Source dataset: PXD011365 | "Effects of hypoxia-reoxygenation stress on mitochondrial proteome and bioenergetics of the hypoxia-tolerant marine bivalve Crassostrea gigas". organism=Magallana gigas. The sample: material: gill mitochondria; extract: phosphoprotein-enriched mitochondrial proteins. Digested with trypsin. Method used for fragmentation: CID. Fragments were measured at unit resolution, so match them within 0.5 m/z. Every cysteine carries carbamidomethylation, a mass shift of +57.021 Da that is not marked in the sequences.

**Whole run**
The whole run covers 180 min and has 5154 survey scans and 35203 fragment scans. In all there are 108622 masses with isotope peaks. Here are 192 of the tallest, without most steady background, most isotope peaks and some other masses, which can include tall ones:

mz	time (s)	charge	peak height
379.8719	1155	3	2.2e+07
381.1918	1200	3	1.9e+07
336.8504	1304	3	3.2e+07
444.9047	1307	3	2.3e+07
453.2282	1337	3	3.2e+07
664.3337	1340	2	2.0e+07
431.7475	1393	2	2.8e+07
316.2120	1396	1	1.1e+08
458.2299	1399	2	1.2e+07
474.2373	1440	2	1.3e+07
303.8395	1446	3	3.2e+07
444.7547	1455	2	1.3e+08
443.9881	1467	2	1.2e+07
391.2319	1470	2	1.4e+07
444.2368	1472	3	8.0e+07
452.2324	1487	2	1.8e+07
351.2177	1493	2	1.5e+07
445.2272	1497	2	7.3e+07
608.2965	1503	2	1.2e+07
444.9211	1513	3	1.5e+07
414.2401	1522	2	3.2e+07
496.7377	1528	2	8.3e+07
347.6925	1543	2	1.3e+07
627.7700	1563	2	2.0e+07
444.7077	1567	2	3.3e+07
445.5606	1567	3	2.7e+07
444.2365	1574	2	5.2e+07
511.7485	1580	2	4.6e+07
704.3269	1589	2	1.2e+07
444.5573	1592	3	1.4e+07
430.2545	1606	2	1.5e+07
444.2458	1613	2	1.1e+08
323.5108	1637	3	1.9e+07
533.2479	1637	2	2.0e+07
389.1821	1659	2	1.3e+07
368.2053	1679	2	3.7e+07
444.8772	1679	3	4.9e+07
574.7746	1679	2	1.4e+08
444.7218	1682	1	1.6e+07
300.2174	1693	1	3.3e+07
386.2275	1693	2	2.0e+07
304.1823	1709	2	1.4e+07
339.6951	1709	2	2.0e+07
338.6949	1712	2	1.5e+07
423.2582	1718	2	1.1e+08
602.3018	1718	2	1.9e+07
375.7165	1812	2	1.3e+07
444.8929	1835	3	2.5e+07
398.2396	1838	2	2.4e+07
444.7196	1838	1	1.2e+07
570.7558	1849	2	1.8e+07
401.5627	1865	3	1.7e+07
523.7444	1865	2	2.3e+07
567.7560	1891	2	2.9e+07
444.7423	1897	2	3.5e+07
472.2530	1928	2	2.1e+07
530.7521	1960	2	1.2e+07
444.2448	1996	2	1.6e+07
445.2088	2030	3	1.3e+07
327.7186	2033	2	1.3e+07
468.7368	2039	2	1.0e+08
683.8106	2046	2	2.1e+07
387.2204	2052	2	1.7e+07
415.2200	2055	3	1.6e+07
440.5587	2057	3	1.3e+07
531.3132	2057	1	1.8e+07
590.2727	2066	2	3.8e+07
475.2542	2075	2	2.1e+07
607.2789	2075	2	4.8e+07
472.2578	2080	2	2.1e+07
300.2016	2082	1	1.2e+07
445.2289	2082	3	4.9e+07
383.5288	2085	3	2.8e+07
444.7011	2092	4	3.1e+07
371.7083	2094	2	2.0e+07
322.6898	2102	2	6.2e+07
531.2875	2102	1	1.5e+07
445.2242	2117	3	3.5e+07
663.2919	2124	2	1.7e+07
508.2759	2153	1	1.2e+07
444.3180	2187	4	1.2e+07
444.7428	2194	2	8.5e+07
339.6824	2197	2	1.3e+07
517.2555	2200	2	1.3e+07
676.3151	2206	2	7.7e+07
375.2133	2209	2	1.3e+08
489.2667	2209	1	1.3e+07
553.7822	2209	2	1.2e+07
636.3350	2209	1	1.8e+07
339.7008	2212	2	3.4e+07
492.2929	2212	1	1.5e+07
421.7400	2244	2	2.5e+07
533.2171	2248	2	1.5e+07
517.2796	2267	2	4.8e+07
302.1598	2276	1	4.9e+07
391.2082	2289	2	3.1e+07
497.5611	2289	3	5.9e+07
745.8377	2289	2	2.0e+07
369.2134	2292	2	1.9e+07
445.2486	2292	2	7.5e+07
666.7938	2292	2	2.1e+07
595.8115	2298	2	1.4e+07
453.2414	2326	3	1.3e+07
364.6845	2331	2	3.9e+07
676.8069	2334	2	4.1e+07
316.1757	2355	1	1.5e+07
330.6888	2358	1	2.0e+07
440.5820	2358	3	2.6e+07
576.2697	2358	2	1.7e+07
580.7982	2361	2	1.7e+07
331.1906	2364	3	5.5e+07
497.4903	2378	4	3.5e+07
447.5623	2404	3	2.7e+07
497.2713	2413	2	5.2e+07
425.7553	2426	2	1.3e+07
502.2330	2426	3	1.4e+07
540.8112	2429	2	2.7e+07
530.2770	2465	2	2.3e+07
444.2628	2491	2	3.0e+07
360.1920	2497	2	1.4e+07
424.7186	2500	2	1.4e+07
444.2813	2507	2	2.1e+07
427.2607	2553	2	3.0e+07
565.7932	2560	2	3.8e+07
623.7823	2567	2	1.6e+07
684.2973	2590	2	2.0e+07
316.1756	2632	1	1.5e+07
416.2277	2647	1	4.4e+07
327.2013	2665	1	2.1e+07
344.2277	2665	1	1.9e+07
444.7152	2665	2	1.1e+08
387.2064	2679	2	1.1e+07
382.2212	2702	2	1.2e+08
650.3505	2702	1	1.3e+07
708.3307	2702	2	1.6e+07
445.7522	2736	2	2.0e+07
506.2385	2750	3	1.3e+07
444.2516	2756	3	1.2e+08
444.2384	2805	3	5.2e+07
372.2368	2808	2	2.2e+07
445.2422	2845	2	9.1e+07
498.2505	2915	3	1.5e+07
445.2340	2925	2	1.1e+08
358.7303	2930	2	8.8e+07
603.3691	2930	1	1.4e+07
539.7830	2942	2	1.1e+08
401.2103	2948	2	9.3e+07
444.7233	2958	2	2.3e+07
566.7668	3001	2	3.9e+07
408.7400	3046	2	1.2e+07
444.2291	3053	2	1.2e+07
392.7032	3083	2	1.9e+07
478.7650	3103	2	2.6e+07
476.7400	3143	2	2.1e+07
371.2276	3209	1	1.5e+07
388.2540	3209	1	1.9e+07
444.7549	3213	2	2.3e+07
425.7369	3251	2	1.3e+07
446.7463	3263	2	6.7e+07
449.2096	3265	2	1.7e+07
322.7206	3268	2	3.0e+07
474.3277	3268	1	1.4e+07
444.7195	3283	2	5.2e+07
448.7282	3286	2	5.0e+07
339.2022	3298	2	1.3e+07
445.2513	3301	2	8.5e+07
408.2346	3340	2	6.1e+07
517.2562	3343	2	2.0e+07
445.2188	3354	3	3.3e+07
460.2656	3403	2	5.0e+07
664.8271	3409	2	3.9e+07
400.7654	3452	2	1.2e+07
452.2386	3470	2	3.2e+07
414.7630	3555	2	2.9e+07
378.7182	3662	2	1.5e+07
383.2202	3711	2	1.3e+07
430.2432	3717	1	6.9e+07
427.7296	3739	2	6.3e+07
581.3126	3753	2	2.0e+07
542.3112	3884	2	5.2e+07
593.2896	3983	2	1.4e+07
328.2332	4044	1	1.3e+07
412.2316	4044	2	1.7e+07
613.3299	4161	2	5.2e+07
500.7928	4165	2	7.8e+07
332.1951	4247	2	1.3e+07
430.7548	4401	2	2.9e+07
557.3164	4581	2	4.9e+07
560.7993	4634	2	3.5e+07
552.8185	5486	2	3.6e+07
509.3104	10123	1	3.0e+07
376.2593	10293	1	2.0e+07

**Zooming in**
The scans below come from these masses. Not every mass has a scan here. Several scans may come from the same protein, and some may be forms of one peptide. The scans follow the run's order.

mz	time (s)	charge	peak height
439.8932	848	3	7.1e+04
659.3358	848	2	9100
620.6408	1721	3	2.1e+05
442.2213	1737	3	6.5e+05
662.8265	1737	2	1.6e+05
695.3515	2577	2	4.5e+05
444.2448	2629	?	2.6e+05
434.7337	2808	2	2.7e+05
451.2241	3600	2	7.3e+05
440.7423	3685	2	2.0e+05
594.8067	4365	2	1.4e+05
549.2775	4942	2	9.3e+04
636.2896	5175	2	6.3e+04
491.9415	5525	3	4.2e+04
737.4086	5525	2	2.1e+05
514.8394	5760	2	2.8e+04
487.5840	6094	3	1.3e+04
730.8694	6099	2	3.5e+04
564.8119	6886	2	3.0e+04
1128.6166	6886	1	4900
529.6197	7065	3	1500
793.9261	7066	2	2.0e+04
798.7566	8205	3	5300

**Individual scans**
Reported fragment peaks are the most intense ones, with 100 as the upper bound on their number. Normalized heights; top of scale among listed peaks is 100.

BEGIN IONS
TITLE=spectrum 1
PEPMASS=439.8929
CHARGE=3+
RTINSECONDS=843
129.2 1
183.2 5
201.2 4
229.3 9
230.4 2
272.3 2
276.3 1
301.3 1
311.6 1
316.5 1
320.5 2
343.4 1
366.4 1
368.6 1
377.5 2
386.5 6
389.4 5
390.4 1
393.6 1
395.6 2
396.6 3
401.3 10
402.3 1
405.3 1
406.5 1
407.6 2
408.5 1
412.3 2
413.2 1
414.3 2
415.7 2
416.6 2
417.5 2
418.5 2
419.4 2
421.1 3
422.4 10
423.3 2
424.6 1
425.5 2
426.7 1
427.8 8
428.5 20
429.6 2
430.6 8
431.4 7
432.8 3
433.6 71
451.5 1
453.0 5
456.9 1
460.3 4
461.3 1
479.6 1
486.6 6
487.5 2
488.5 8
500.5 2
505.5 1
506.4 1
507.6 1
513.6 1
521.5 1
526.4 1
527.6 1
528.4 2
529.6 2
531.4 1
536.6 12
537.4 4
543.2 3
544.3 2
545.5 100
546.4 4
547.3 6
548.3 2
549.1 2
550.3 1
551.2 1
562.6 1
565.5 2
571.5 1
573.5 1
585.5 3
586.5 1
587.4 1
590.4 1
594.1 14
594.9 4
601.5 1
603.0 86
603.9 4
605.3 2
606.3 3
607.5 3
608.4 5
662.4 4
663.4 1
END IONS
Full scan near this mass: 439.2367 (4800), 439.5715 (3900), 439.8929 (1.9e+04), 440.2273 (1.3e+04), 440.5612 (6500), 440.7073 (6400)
Best match: LDNANKDSAIEK
Estimated probability: 0.99
From: General vesicular transport factor p115 (A0A8W8IZE3, Magallana gigas)
Assignments: 201.2: a2, 229.3: b2, 389.4: y3, 390.4: y3 13C, 453.0: y8++, 460.3: y4, 461.3: y4 13C, 488.5: y9++, 536.6: y10-H2O++, 545.5: y10++, 547.3: y5, 548.3: y5 13C, 594.1: y11-H2O++, 603.0: y11++, 662.4: y6, 663.4: y6 13C

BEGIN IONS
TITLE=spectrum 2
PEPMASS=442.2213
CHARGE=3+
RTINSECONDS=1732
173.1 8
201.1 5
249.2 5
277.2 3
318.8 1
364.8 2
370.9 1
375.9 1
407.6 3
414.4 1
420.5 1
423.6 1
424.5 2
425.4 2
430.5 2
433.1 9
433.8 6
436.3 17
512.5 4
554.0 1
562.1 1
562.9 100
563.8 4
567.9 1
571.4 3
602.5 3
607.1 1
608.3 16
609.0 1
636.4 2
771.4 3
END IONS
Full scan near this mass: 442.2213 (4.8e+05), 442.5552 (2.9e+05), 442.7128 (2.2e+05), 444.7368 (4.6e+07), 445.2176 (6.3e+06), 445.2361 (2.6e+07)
Best match: SITGNTDREGFK
Estimated probability: 0.90
From: Small ribosomal subunit protein mS31 (A0A8W8JDX6, Magallana gigas)
Assignments: 173.1: a2, 201.1: b2, 277.2: y2-NH3, 436.3: precursor-H2O+++, 512.5: y9++, 562.9: y10++, 636.4: y5

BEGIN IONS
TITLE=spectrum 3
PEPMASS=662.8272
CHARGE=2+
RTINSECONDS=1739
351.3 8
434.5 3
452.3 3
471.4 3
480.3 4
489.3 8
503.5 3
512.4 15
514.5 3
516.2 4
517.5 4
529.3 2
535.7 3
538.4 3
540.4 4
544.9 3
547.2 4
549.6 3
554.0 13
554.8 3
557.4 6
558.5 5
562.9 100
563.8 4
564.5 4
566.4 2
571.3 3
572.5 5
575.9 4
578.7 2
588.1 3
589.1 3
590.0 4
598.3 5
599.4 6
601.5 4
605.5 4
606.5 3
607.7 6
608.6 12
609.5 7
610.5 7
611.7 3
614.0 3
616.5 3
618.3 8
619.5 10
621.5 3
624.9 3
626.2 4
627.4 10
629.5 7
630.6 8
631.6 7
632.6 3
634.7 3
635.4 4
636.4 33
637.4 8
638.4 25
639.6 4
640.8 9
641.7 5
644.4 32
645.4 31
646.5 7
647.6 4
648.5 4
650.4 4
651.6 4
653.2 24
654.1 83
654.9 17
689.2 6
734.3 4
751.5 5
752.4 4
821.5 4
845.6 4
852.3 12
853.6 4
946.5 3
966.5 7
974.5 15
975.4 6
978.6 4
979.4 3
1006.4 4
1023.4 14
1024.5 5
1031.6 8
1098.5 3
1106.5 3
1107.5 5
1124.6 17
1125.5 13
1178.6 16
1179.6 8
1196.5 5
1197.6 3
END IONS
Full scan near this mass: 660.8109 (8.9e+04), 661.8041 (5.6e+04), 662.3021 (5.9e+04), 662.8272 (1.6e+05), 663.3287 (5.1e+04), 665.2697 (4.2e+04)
Same neutral mass as scan 2, at another charge and at about the same time. Recurring here: scan 2's y5, y9++ and y10++.
Best match: SITGNTDREGFK
Estimated probability: 0.99
From: Small ribosomal subunit protein mS31 (A0A8W8JDX6, Magallana gigas)
Assignments: 351.3: y3, 480.3: y4, 512.4: y9++, 554.0: y10-H2O++, 562.9: y10++, 618.3: y5-H2O, 619.5: y11++, 636.4: y5, 637.4: y5 13C, 654.1: precursor-H2O++, 689.2: b7, 852.3: y7, 966.5: y8, 974.5: b9, 975.4: b9 13C, 1023.4: y9, 1024.5: y9 13C, 1031.6: b10, 1124.6: y10, 1125.5: y10 13C, 1178.6: b11, 1179.6: b11 13C

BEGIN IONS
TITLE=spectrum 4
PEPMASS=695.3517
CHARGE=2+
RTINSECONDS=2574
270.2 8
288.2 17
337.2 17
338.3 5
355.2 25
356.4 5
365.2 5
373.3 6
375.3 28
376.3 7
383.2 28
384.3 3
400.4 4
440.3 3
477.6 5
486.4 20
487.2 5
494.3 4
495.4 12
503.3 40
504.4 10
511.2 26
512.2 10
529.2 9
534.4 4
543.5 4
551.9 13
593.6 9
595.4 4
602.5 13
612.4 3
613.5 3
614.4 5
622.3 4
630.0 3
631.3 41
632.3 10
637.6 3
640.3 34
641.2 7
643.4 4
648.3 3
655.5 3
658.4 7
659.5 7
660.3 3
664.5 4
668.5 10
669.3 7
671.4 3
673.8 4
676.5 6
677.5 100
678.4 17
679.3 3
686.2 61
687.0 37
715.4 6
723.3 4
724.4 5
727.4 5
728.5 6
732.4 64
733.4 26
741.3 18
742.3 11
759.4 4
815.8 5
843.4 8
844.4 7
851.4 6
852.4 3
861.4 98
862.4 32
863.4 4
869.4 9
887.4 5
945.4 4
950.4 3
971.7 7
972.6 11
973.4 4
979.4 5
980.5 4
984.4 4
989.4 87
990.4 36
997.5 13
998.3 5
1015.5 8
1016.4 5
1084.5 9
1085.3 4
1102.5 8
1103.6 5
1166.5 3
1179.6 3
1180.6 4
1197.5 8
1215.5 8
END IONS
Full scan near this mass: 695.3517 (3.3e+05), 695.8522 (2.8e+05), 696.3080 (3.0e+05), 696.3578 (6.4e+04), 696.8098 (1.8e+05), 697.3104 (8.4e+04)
Best match: EGTIQETQQSLR
Estimated probability: 0.99
From: Small ribosomal subunit protein mS31 (A0A8W8JDX6, Magallana gigas)
Assignments: 270.2: b3-H2O or y2-H2O, 288.2: y2 or b3, 373.3: a4, 375.3: y3, 376.3: y3 13C, 383.2: b4-H2O, 384.3: b4-H2O 13C, 495.4: y8++, 503.3: y4, 504.4: y4 13C, 511.2: b5-H2O, 529.2: b5, 551.9: y9++, 602.5: y10++, 631.3: y5, 632.3: y5 13C, 640.3: b6-H2O, 658.4: b6, 686.2: precursor-H2O++, 715.4: y6-NH3, 732.4: y6, 733.4: y6 13C, 741.3: b7-H2O, 742.3: b7-H2O 13C, 759.4: b7, 843.4: y7-H2O, 861.4: y7, 862.4: y7 13C, 869.4: b8-H2O, 887.4: b8, 972.6: y8-NH3, 973.4: y8-NH3 13C, 989.4: y8, 990.4: y8 13C, 997.5: b9-H2O, 998.3: b9-H2O 13C, 1015.5: b9, 1016.4: b9 13C, 1084.5: b10-H2O, 1085.3: b10-H2O 13C, 1102.5: b10, 1103.6: b10 13C, 1197.5: b11-H2O, 1215.5: b11

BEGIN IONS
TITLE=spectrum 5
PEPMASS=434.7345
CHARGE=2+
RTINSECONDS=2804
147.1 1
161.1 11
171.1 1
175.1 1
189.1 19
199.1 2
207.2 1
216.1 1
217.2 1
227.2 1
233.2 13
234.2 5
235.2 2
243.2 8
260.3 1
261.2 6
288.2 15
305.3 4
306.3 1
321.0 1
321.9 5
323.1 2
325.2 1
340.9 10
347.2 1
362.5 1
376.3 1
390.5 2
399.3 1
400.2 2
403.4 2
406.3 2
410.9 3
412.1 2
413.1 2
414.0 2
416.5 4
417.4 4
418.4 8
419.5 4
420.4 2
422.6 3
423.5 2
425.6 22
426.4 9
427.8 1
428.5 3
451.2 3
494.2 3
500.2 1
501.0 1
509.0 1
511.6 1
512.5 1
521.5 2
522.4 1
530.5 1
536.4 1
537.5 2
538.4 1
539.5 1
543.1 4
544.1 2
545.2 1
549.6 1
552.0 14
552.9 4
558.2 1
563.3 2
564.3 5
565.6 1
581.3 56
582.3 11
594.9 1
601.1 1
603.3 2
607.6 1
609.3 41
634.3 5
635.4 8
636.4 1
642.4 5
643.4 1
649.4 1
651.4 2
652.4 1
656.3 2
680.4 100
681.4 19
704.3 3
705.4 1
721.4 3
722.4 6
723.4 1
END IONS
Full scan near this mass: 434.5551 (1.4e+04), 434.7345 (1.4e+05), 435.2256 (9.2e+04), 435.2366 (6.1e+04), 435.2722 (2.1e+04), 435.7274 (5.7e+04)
Best match: GMVYLASK
Estimated probability: 0.99
From: Protein kinase domain-containing protein (A0A8W8MD73, Magallana gigas)
Assignments: 161.1: a2, 189.1: b2, 234.2: y2, 288.2: b3 or y3-NH3, 305.3: y3, 340.9: y6++, 418.4: y4, 425.6: precursor-H2O++, 451.2: b4, 563.3: y5-H2O, 581.3: y5, 582.3: y5 13C, 635.4: b6, 636.4: b6 13C, 680.4: y6, 681.4: y6 13C, 704.3: b7-H2O, 705.4: b7-H2O 13C, 722.4: b7, 723.4: b7 13C

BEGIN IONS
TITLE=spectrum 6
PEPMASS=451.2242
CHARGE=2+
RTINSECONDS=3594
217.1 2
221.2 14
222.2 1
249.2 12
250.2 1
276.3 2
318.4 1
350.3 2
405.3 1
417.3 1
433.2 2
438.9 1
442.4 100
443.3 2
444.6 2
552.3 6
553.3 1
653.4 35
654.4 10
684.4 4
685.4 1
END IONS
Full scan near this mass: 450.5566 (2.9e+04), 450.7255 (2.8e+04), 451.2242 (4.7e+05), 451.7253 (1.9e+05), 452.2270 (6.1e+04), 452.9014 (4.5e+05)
Best match: TFTFETR
Estimated probability: 0.99
From: Small ribosomal subunit protein mS31 (A0A8W8JDX6, Magallana gigas)
Assignments: 221.2: a2, 249.2: b2, 276.3: y2, 442.4: precursor-H2O++, 552.3: y4, 553.3: y4 13C, 653.4: y5, 654.4: y5 13C

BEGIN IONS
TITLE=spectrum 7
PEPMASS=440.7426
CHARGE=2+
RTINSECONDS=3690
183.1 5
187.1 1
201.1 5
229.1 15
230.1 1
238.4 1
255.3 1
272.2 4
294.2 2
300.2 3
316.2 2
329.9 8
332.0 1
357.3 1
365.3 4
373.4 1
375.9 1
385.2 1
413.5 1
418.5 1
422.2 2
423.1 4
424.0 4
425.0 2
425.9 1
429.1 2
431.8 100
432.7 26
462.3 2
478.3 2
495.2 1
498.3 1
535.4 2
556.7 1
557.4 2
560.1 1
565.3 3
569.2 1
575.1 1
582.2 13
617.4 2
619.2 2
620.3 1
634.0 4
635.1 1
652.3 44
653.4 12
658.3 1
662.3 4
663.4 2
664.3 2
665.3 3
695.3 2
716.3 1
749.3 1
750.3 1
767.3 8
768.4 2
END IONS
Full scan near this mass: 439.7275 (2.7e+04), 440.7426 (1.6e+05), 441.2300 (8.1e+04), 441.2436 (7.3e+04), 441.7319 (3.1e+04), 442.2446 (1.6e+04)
Best match: LDSSIAFK
Estimated probability: 0.99
From: Small ribosomal subunit protein mS31 (A0A8W8JDX6, Magallana gigas)
Assignments: 201.1: a2, 229.1: b2, 294.2: y2, 365.3: y3, 431.8: precursor-H2O++, 478.3: y4, 565.3: y5, 652.3: y6, 653.4: y6 13C, 767.3: y7, 768.4: y7 13C

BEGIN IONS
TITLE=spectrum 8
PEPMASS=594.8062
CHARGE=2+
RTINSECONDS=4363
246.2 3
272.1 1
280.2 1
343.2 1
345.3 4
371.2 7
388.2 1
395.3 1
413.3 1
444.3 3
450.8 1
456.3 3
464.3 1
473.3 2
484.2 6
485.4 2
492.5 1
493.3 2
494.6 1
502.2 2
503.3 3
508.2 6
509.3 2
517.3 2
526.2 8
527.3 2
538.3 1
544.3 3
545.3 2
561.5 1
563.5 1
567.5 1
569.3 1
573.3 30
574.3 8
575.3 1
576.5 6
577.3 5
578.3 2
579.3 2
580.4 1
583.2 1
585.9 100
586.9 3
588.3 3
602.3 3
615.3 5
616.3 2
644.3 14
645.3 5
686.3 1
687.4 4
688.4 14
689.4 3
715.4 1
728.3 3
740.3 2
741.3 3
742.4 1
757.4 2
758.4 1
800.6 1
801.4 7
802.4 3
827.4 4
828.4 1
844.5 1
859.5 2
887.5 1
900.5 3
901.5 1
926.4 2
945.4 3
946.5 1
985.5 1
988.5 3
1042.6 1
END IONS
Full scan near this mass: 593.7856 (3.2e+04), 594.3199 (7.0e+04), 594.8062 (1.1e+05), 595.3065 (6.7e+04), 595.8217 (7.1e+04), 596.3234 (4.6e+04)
Best match: QCVIDEVVAR
Estimated probability: 0.99
From: Ras-related protein R-Ras2 (A0A8W8JD89, Magallana gigas)
Assignments: 246.2: y2, 345.3: y3, 371.2: b3-NH3, 444.3: y4, 484.2: b4-NH3, 485.4: b4-NH3 13C, 573.3: y5, 574.3: y5 13C, 585.9: precursor-H2O++, 588.3: a5, 616.3: b5, 688.4: y6, 689.4: y6 13C, 728.3: b6-NH3, 801.4: y7, 802.4: y7 13C, 827.4: b7-NH3, 828.4: b7-NH3 13C, 900.5: y8, 901.5: y8 13C, 926.4: b8-NH3

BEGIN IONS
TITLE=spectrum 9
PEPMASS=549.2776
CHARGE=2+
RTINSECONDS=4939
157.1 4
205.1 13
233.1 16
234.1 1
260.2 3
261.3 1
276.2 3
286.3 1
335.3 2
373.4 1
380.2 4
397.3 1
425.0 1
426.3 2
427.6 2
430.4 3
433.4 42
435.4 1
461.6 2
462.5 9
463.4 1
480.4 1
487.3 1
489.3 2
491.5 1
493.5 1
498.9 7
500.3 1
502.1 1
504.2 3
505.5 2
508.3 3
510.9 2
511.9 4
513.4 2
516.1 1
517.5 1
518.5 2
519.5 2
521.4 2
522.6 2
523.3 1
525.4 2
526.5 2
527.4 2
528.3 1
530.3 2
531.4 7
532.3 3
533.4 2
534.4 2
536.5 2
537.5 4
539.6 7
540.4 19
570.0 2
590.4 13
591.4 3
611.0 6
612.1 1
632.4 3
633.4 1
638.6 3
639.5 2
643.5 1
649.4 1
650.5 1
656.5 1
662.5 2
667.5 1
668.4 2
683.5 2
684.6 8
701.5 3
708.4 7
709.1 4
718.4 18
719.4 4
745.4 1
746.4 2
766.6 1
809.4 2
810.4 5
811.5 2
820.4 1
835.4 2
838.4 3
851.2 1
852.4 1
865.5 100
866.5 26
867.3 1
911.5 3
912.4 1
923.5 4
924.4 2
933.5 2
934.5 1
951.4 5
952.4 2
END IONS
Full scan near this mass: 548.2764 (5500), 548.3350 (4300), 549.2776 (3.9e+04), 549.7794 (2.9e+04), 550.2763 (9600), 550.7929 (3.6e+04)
Best match: TMFQCGLLK
Estimated probability: 0.99
From: General vesicular transport factor p115 (A0A8W8IZE3, Magallana gigas)
Assignments: 205.1: a2, 233.1: b2, 260.2: y2, 380.2: b3, 430.4: y4, 433.4: y7++, 498.9: y8++, 508.3: b4, 540.4: precursor-H2O++, 590.4: y5, 591.4: y5 13C, 701.5: y6-NH3, 718.4: y6, 719.4: y6 13C, 810.4: a7, 838.4: b7, 865.5: y7, 866.5: y7 13C, 923.5: a8, 951.4: b8, 952.4: b8 13C

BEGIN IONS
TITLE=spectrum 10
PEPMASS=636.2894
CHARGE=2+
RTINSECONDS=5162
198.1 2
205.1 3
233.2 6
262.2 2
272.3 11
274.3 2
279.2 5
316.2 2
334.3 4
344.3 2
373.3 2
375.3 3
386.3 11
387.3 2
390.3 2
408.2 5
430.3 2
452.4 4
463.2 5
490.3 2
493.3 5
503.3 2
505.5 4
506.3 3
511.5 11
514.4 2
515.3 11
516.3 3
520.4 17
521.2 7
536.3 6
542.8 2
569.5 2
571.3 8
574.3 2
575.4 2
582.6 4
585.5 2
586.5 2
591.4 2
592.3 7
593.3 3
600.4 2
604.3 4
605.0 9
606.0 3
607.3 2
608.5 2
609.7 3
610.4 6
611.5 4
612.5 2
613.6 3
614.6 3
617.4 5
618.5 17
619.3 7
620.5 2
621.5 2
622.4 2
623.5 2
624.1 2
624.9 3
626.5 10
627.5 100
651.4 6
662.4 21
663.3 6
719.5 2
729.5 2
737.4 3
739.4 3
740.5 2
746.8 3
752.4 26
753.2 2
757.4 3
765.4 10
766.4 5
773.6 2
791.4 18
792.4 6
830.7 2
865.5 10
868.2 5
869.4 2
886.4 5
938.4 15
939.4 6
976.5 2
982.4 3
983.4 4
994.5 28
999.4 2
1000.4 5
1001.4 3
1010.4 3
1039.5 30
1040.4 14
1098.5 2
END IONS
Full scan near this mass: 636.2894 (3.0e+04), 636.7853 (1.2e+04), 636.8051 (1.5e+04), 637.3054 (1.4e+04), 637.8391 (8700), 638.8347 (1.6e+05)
Best match: TMTFEFENPR
Estimated probability: 0.99
From: Small ribosomal subunit protein mS31 (A0A8W8JDX6, Magallana gigas)
Assignments: 205.1: a2, 233.2: b2, 272.3: y2, 316.2: b3-H2O, 334.3: b3, 386.3: y3, 387.3: y3 13C, 463.2: b4-H2O, 511.5: y8-H2O++, 515.3: y4, 516.3: y4 13C, 520.4: y8++, 592.3: b5-H2O, 593.3: b5-H2O 13C, 610.4: b5, 627.5: precursor-H2O++, 662.4: y5, 663.3: y5 13C, 739.4: b6-H2O, 740.5: b6-H2O 13C, 757.4: b6, 791.4: y6, 792.4: y6 13C, 886.4: b7, 938.4: y7, 939.4: y7 13C, 982.4: b8-H2O, 983.4: b8-NH3, 1000.4: b8, 1001.4: b8 13C, 1039.5: y8, 1040.4: y8 13C

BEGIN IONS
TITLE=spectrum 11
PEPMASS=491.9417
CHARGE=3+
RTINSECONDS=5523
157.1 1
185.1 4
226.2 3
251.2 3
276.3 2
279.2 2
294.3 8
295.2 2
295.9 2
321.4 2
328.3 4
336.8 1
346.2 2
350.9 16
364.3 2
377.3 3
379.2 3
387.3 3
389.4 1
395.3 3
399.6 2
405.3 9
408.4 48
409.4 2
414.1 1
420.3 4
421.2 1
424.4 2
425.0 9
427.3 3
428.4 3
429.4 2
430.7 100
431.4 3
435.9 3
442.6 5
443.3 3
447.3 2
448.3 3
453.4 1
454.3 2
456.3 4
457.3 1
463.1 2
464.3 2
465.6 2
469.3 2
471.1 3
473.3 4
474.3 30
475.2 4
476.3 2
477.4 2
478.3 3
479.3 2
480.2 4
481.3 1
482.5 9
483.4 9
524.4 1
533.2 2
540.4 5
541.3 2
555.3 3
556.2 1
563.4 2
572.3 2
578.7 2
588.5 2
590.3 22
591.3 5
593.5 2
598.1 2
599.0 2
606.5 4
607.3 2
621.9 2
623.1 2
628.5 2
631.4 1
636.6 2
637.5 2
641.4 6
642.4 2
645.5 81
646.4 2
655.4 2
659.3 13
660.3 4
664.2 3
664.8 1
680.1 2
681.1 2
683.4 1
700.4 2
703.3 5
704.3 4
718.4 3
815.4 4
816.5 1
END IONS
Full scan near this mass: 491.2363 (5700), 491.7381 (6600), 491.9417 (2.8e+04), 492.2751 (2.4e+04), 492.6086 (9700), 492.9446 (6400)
Best match: LAPITYPQGLAMAK
Estimated probability: 0.99
From: Ras-related C3 botulinum toxin substrate 1 (CGI_10025622, K1RGQ0, Magallana gigas)
Assignments: 185.1: b2, 350.9: y7-H2O++, 377.3: b4-H2O, 395.3: b4, 408.4: y8++, 420.3: y4, 421.2: y4 13C, 533.2: y5, 540.4: y10++, 590.3: y6, 591.3: y6 13C, 641.4: b6-H2O, 642.4: b6-H2O 13C, 645.5: y12++, 659.3: b6, 660.3: b6 13C, 718.4: y7, 815.4: y8, 816.5: y8 13C

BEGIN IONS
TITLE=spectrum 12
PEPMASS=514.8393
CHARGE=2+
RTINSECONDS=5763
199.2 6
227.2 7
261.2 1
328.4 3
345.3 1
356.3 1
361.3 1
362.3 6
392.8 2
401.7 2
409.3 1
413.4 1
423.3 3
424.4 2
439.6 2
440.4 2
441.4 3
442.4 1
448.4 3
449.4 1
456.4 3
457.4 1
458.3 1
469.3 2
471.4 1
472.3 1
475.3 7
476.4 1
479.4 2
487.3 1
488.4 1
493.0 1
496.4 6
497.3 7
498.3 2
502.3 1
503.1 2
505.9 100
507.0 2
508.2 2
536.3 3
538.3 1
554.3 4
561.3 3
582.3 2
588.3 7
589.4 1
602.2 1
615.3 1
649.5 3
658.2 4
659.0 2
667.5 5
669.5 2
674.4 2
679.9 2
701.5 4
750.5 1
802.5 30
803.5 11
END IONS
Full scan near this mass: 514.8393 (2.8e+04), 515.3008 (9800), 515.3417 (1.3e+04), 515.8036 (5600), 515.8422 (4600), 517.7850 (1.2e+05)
Best match: LLTILLTNK
Estimated probability: 0.99
From: General vesicular transport factor p115 (A0A8W8IZE3, Magallana gigas)
Assignments: 199.2: a2, 227.2: b2, 328.4: b3, 362.3: y3, 423.3: b4-H2O, 441.4: b4, 442.4: b4 13C, 475.3: y4, 476.4: y4 13C, 505.9: precursor-H2O++, 536.3: b5-H2O, 554.3: b5, 588.3: y5, 589.4: y5 13C, 649.5: b6-H2O, 667.5: b6, 701.5: y6, 802.5: y7, 803.5: y7 13C

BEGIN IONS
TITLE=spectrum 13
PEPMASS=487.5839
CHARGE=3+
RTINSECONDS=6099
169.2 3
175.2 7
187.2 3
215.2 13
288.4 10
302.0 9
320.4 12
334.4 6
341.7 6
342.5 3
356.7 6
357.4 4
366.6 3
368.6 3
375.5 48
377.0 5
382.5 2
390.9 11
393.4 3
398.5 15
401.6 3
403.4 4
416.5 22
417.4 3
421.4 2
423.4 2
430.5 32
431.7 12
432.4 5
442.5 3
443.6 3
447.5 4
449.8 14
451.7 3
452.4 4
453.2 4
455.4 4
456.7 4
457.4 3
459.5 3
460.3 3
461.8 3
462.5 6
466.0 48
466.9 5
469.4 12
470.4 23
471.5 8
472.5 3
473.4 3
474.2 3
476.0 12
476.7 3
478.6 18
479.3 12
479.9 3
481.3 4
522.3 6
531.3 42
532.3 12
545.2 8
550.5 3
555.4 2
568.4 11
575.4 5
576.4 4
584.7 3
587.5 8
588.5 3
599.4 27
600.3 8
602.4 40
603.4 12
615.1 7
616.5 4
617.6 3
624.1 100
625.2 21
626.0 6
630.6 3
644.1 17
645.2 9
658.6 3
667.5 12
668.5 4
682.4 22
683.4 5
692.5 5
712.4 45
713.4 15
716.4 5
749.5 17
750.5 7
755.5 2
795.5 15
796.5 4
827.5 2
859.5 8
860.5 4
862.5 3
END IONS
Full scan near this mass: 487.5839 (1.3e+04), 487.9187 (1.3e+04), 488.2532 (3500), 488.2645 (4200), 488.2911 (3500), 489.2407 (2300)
Best match: VDPSAEIFADQIR
Estimated probability: 0.99
From: Small ribosomal subunit protein mS31 (A0A8W8JDX6, Magallana gigas)
Assignments: 175.2: y1, 187.2: a2, 215.2: b2, 288.4: y2, 302.0: y5++, 375.5: y6++, 416.5: y3, 417.4: y3 13C, 430.5: b8++, 431.7: y7++, 466.0: b9++, 470.4: b5, 471.5: b5 13C, 531.3: y4, 532.3: y4 13C, 575.4: y10++, 599.4: b6, 600.3: b6 13C, 602.4: y5, 603.4: y5 13C, 624.1: y11++, 644.1: b12++, 712.4: b7, 713.4: b7 13C, 749.5: y6, 750.5: y6 13C, 859.5: b8, 860.5: b8 13C, 862.5: y7

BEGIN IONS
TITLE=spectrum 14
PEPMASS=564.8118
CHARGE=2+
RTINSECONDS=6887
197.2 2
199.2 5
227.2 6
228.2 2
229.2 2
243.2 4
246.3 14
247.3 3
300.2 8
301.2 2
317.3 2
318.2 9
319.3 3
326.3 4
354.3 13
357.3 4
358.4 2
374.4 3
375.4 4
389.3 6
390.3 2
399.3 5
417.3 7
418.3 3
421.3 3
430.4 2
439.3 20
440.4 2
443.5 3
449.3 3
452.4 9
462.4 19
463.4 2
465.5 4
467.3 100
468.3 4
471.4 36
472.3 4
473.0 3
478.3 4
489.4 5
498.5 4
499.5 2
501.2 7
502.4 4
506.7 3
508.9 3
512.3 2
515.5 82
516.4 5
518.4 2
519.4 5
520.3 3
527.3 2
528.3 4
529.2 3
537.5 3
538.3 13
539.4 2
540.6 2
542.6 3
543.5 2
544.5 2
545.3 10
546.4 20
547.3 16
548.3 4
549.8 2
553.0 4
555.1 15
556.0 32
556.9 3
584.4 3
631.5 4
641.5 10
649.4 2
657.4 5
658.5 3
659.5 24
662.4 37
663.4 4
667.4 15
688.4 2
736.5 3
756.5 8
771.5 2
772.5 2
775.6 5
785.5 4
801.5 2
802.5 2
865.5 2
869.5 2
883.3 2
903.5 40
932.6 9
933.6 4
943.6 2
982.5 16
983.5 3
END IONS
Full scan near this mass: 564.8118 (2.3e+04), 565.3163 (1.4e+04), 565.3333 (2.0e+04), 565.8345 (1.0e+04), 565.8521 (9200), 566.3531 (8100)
Best match: [-17.0265]-QLELVTSEVK
Estimated probability: 0.99
From: Small ribosomal subunit protein mS31 (A0A8W8JDX6, Magallana gigas)
Assignments: 197.2: a2, 246.3: y2, 326.3: a3, 354.3: b3, 375.4: y3, 439.3: a4, 449.3: b4-H2O, 462.4: y4, 463.4: y4 13C, 467.3: b4, 468.3: b4 13C, 538.3: a5, 545.3: y5-H2O, 556.0: precursor-H2O++, 649.4: b6-H2O, 662.4: y6, 663.4: y6 13C, 667.4: b6, 736.5: b7-H2O, 775.6: y7, 865.5: b8-H2O, 982.5: b9, 983.5: b9 13C

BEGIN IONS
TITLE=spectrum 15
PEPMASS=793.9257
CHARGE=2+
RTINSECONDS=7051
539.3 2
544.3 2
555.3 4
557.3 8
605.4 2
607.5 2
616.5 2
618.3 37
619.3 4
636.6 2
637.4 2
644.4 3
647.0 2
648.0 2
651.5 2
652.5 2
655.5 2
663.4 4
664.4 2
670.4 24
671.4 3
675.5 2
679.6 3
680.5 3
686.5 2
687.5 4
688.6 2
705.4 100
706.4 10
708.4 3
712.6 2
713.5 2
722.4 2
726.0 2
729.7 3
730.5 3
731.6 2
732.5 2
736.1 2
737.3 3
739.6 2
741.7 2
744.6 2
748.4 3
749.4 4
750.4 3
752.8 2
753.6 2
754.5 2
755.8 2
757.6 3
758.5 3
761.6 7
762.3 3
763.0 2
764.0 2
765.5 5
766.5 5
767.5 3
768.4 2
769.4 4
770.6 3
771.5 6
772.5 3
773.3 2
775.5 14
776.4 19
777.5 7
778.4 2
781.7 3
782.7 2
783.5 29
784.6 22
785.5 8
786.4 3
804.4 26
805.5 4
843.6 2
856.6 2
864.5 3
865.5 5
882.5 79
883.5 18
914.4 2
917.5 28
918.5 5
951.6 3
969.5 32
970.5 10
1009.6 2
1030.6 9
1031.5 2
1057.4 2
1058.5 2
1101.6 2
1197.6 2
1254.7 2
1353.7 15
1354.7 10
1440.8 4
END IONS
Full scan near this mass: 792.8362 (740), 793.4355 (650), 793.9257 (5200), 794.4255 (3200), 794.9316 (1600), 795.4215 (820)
Best match: DLQEAILVSPMGVSK
Estimated probability: 0.99
From: General vesicular transport factor p115 (A0A8W8IZE3, Magallana gigas)
Assignments: 557.3: b5, 618.3: y6, 619.3: y6 13C, 670.4: b6, 671.4: b6 13C, 705.4: y7, 706.4: y7 13C, 765.5: b7-H2O, 783.5: b7, 804.4: y8, 805.5: y8 13C, 864.5: b8-H2O, 865.5: b8-NH3, 882.5: b8, 883.5: b8 13C, 917.5: y9, 918.5: y9 13C, 969.5: b9, 970.5: b9 13C, 1030.6: y10, 1031.5: y10 13C, 1101.6: y11, 1197.6: b11, 1353.7: b13, 1354.7: b13 13C, 1440.8: b14

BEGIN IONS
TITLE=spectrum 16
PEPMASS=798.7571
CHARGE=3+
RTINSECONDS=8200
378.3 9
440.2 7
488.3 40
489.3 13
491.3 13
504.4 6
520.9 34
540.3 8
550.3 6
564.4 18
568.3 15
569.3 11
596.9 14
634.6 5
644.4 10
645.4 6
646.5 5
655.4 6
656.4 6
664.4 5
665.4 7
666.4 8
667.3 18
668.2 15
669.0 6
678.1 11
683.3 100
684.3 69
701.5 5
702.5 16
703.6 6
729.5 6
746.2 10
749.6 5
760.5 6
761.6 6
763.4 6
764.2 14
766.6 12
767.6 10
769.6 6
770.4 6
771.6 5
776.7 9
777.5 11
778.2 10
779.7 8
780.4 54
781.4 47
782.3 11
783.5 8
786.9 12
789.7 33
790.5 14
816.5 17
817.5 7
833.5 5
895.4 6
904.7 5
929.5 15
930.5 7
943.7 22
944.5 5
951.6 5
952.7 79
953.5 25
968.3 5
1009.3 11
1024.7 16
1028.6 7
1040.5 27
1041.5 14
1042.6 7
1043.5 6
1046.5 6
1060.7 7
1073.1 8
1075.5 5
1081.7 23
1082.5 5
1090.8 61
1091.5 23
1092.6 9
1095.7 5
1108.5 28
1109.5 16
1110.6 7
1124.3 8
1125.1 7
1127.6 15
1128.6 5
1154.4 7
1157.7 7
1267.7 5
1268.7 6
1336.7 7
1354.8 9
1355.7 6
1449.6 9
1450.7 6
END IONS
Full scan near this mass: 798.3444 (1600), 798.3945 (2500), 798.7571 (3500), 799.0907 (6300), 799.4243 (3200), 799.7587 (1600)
Best match: TIYLPGTSASYISPQINQIAEK
Estimated probability: 0.50
Alternative assignments: TIYLPGTSASYLSPQINQIAEK, 0.50
Leucine and isoleucine cannot be told apart here.
From: Small ribosomal subunit protein mS31 (A0A8W8JDX6, Magallana gigas)
Assignments (top candidate): 378.3: b3, 491.3: b4, 520.9: y9++, 564.4: y10++, 678.1: b13++, 702.5: y6 or y12++, 746.2: y13++, 833.5: b8, 943.7: y8 or y18-H2O++, 952.7: y18++, 1009.3: y19++, 1024.7: b19++, 1040.5: y9, 1041.5: y9 13C, 1081.7: y20-H2O++, 1090.8: y20++, 1127.6: y10, 1128.6: y10 13C, 1267.7: b12, 1336.7: b13-H2O, 1354.8: b13, 1355.7: b13 13C

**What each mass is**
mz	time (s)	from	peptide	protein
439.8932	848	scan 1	LDNANKDSAIEK	General vesicular transport factor p115 (A0A8W8IZE3)
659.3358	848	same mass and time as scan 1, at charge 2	LDNANKDSAIEK	General vesicular transport factor p115 (A0A8W8IZE3)
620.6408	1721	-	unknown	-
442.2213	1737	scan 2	SITGNTDREGFK	Small ribosomal subunit protein mS31 (A0A8W8JDX6)
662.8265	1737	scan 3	SITGNTDREGFK	Small ribosomal subunit protein mS31 (A0A8W8JDX6)
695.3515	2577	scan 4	EGTIQETQQSLR	Small ribosomal subunit protein mS31 (A0A8W8JDX6)
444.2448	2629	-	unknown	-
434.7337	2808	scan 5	GMVYLASK	Protein kinase domain-containing protein (A0A8W8MD73)
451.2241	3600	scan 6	TFTFETR	Small ribosomal subunit protein mS31 (A0A8W8JDX6)
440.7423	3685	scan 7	LDSSIAFK	Small ribosomal subunit protein mS31 (A0A8W8JDX6)
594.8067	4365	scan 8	QCVIDEVVAR	Ras-related protein R-Ras2 (A0A8W8JD89)
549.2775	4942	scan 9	TMFQCGLLK	General vesicular transport factor p115 (A0A8W8IZE3)
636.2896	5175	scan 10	TMTFEFENPR	Small ribosomal subunit protein mS31 (A0A8W8JDX6)
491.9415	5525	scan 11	LAPITYPQGLAMAK	Ras-related C3 botulinum toxin substrate 1 (K1RGQ0)
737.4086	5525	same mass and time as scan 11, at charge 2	LAPITYPQGLAMAK	Ras-related C3 botulinum toxin substrate 1 (K1RGQ0)
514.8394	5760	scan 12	LLTILLTNK	General vesicular transport factor p115 (A0A8W8IZE3)
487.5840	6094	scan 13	VDPSAEIFADQIR	Small ribosomal subunit protein mS31 (A0A8W8JDX6)
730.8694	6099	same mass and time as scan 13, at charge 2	VDPSAEIFADQIR	Small ribosomal subunit protein mS31 (A0A8W8JDX6)
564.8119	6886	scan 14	[-17.0265]-QLELVTSEVK	Small ribosomal subunit protein mS31 (A0A8W8JDX6)
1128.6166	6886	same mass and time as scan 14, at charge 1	[-17.0265]-QLELVTSEVK	Small ribosomal subunit protein mS31 (A0A8W8JDX6)
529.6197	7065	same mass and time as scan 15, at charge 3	DLQEAILVSPMGVSK	General vesicular transport factor p115 (A0A8W8IZE3)
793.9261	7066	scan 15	DLQEAILVSPMGVSK	General vesicular transport factor p115 (A0A8W8IZE3)
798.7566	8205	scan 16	TIYLPGTSASYISPQINQIAEK (I or L uncertain)	Small ribosomal subunit protein mS31 (A0A8W8JDX6)

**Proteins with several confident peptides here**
- Scans 1, 9, 12 and 15: 4 peptides of General vesicular transport factor p115 (A0A8W8IZE3, Magallana gigas). These scans cover residues 148-156, 159-173, 313-321 and 741-752 of its 944 residues.
- Scans 2, 3, 4, 6, 7, 10, 13, 14 and 16: 8 peptides of Small ribosomal subunit protein mS31 (A0A8W8JDX6, Magallana gigas). These scans cover residues 70-91, 413-420, 644-655, 658-664, 849-858, 967-979, 1074-1085 and 1164-1173 of its 1473 residues.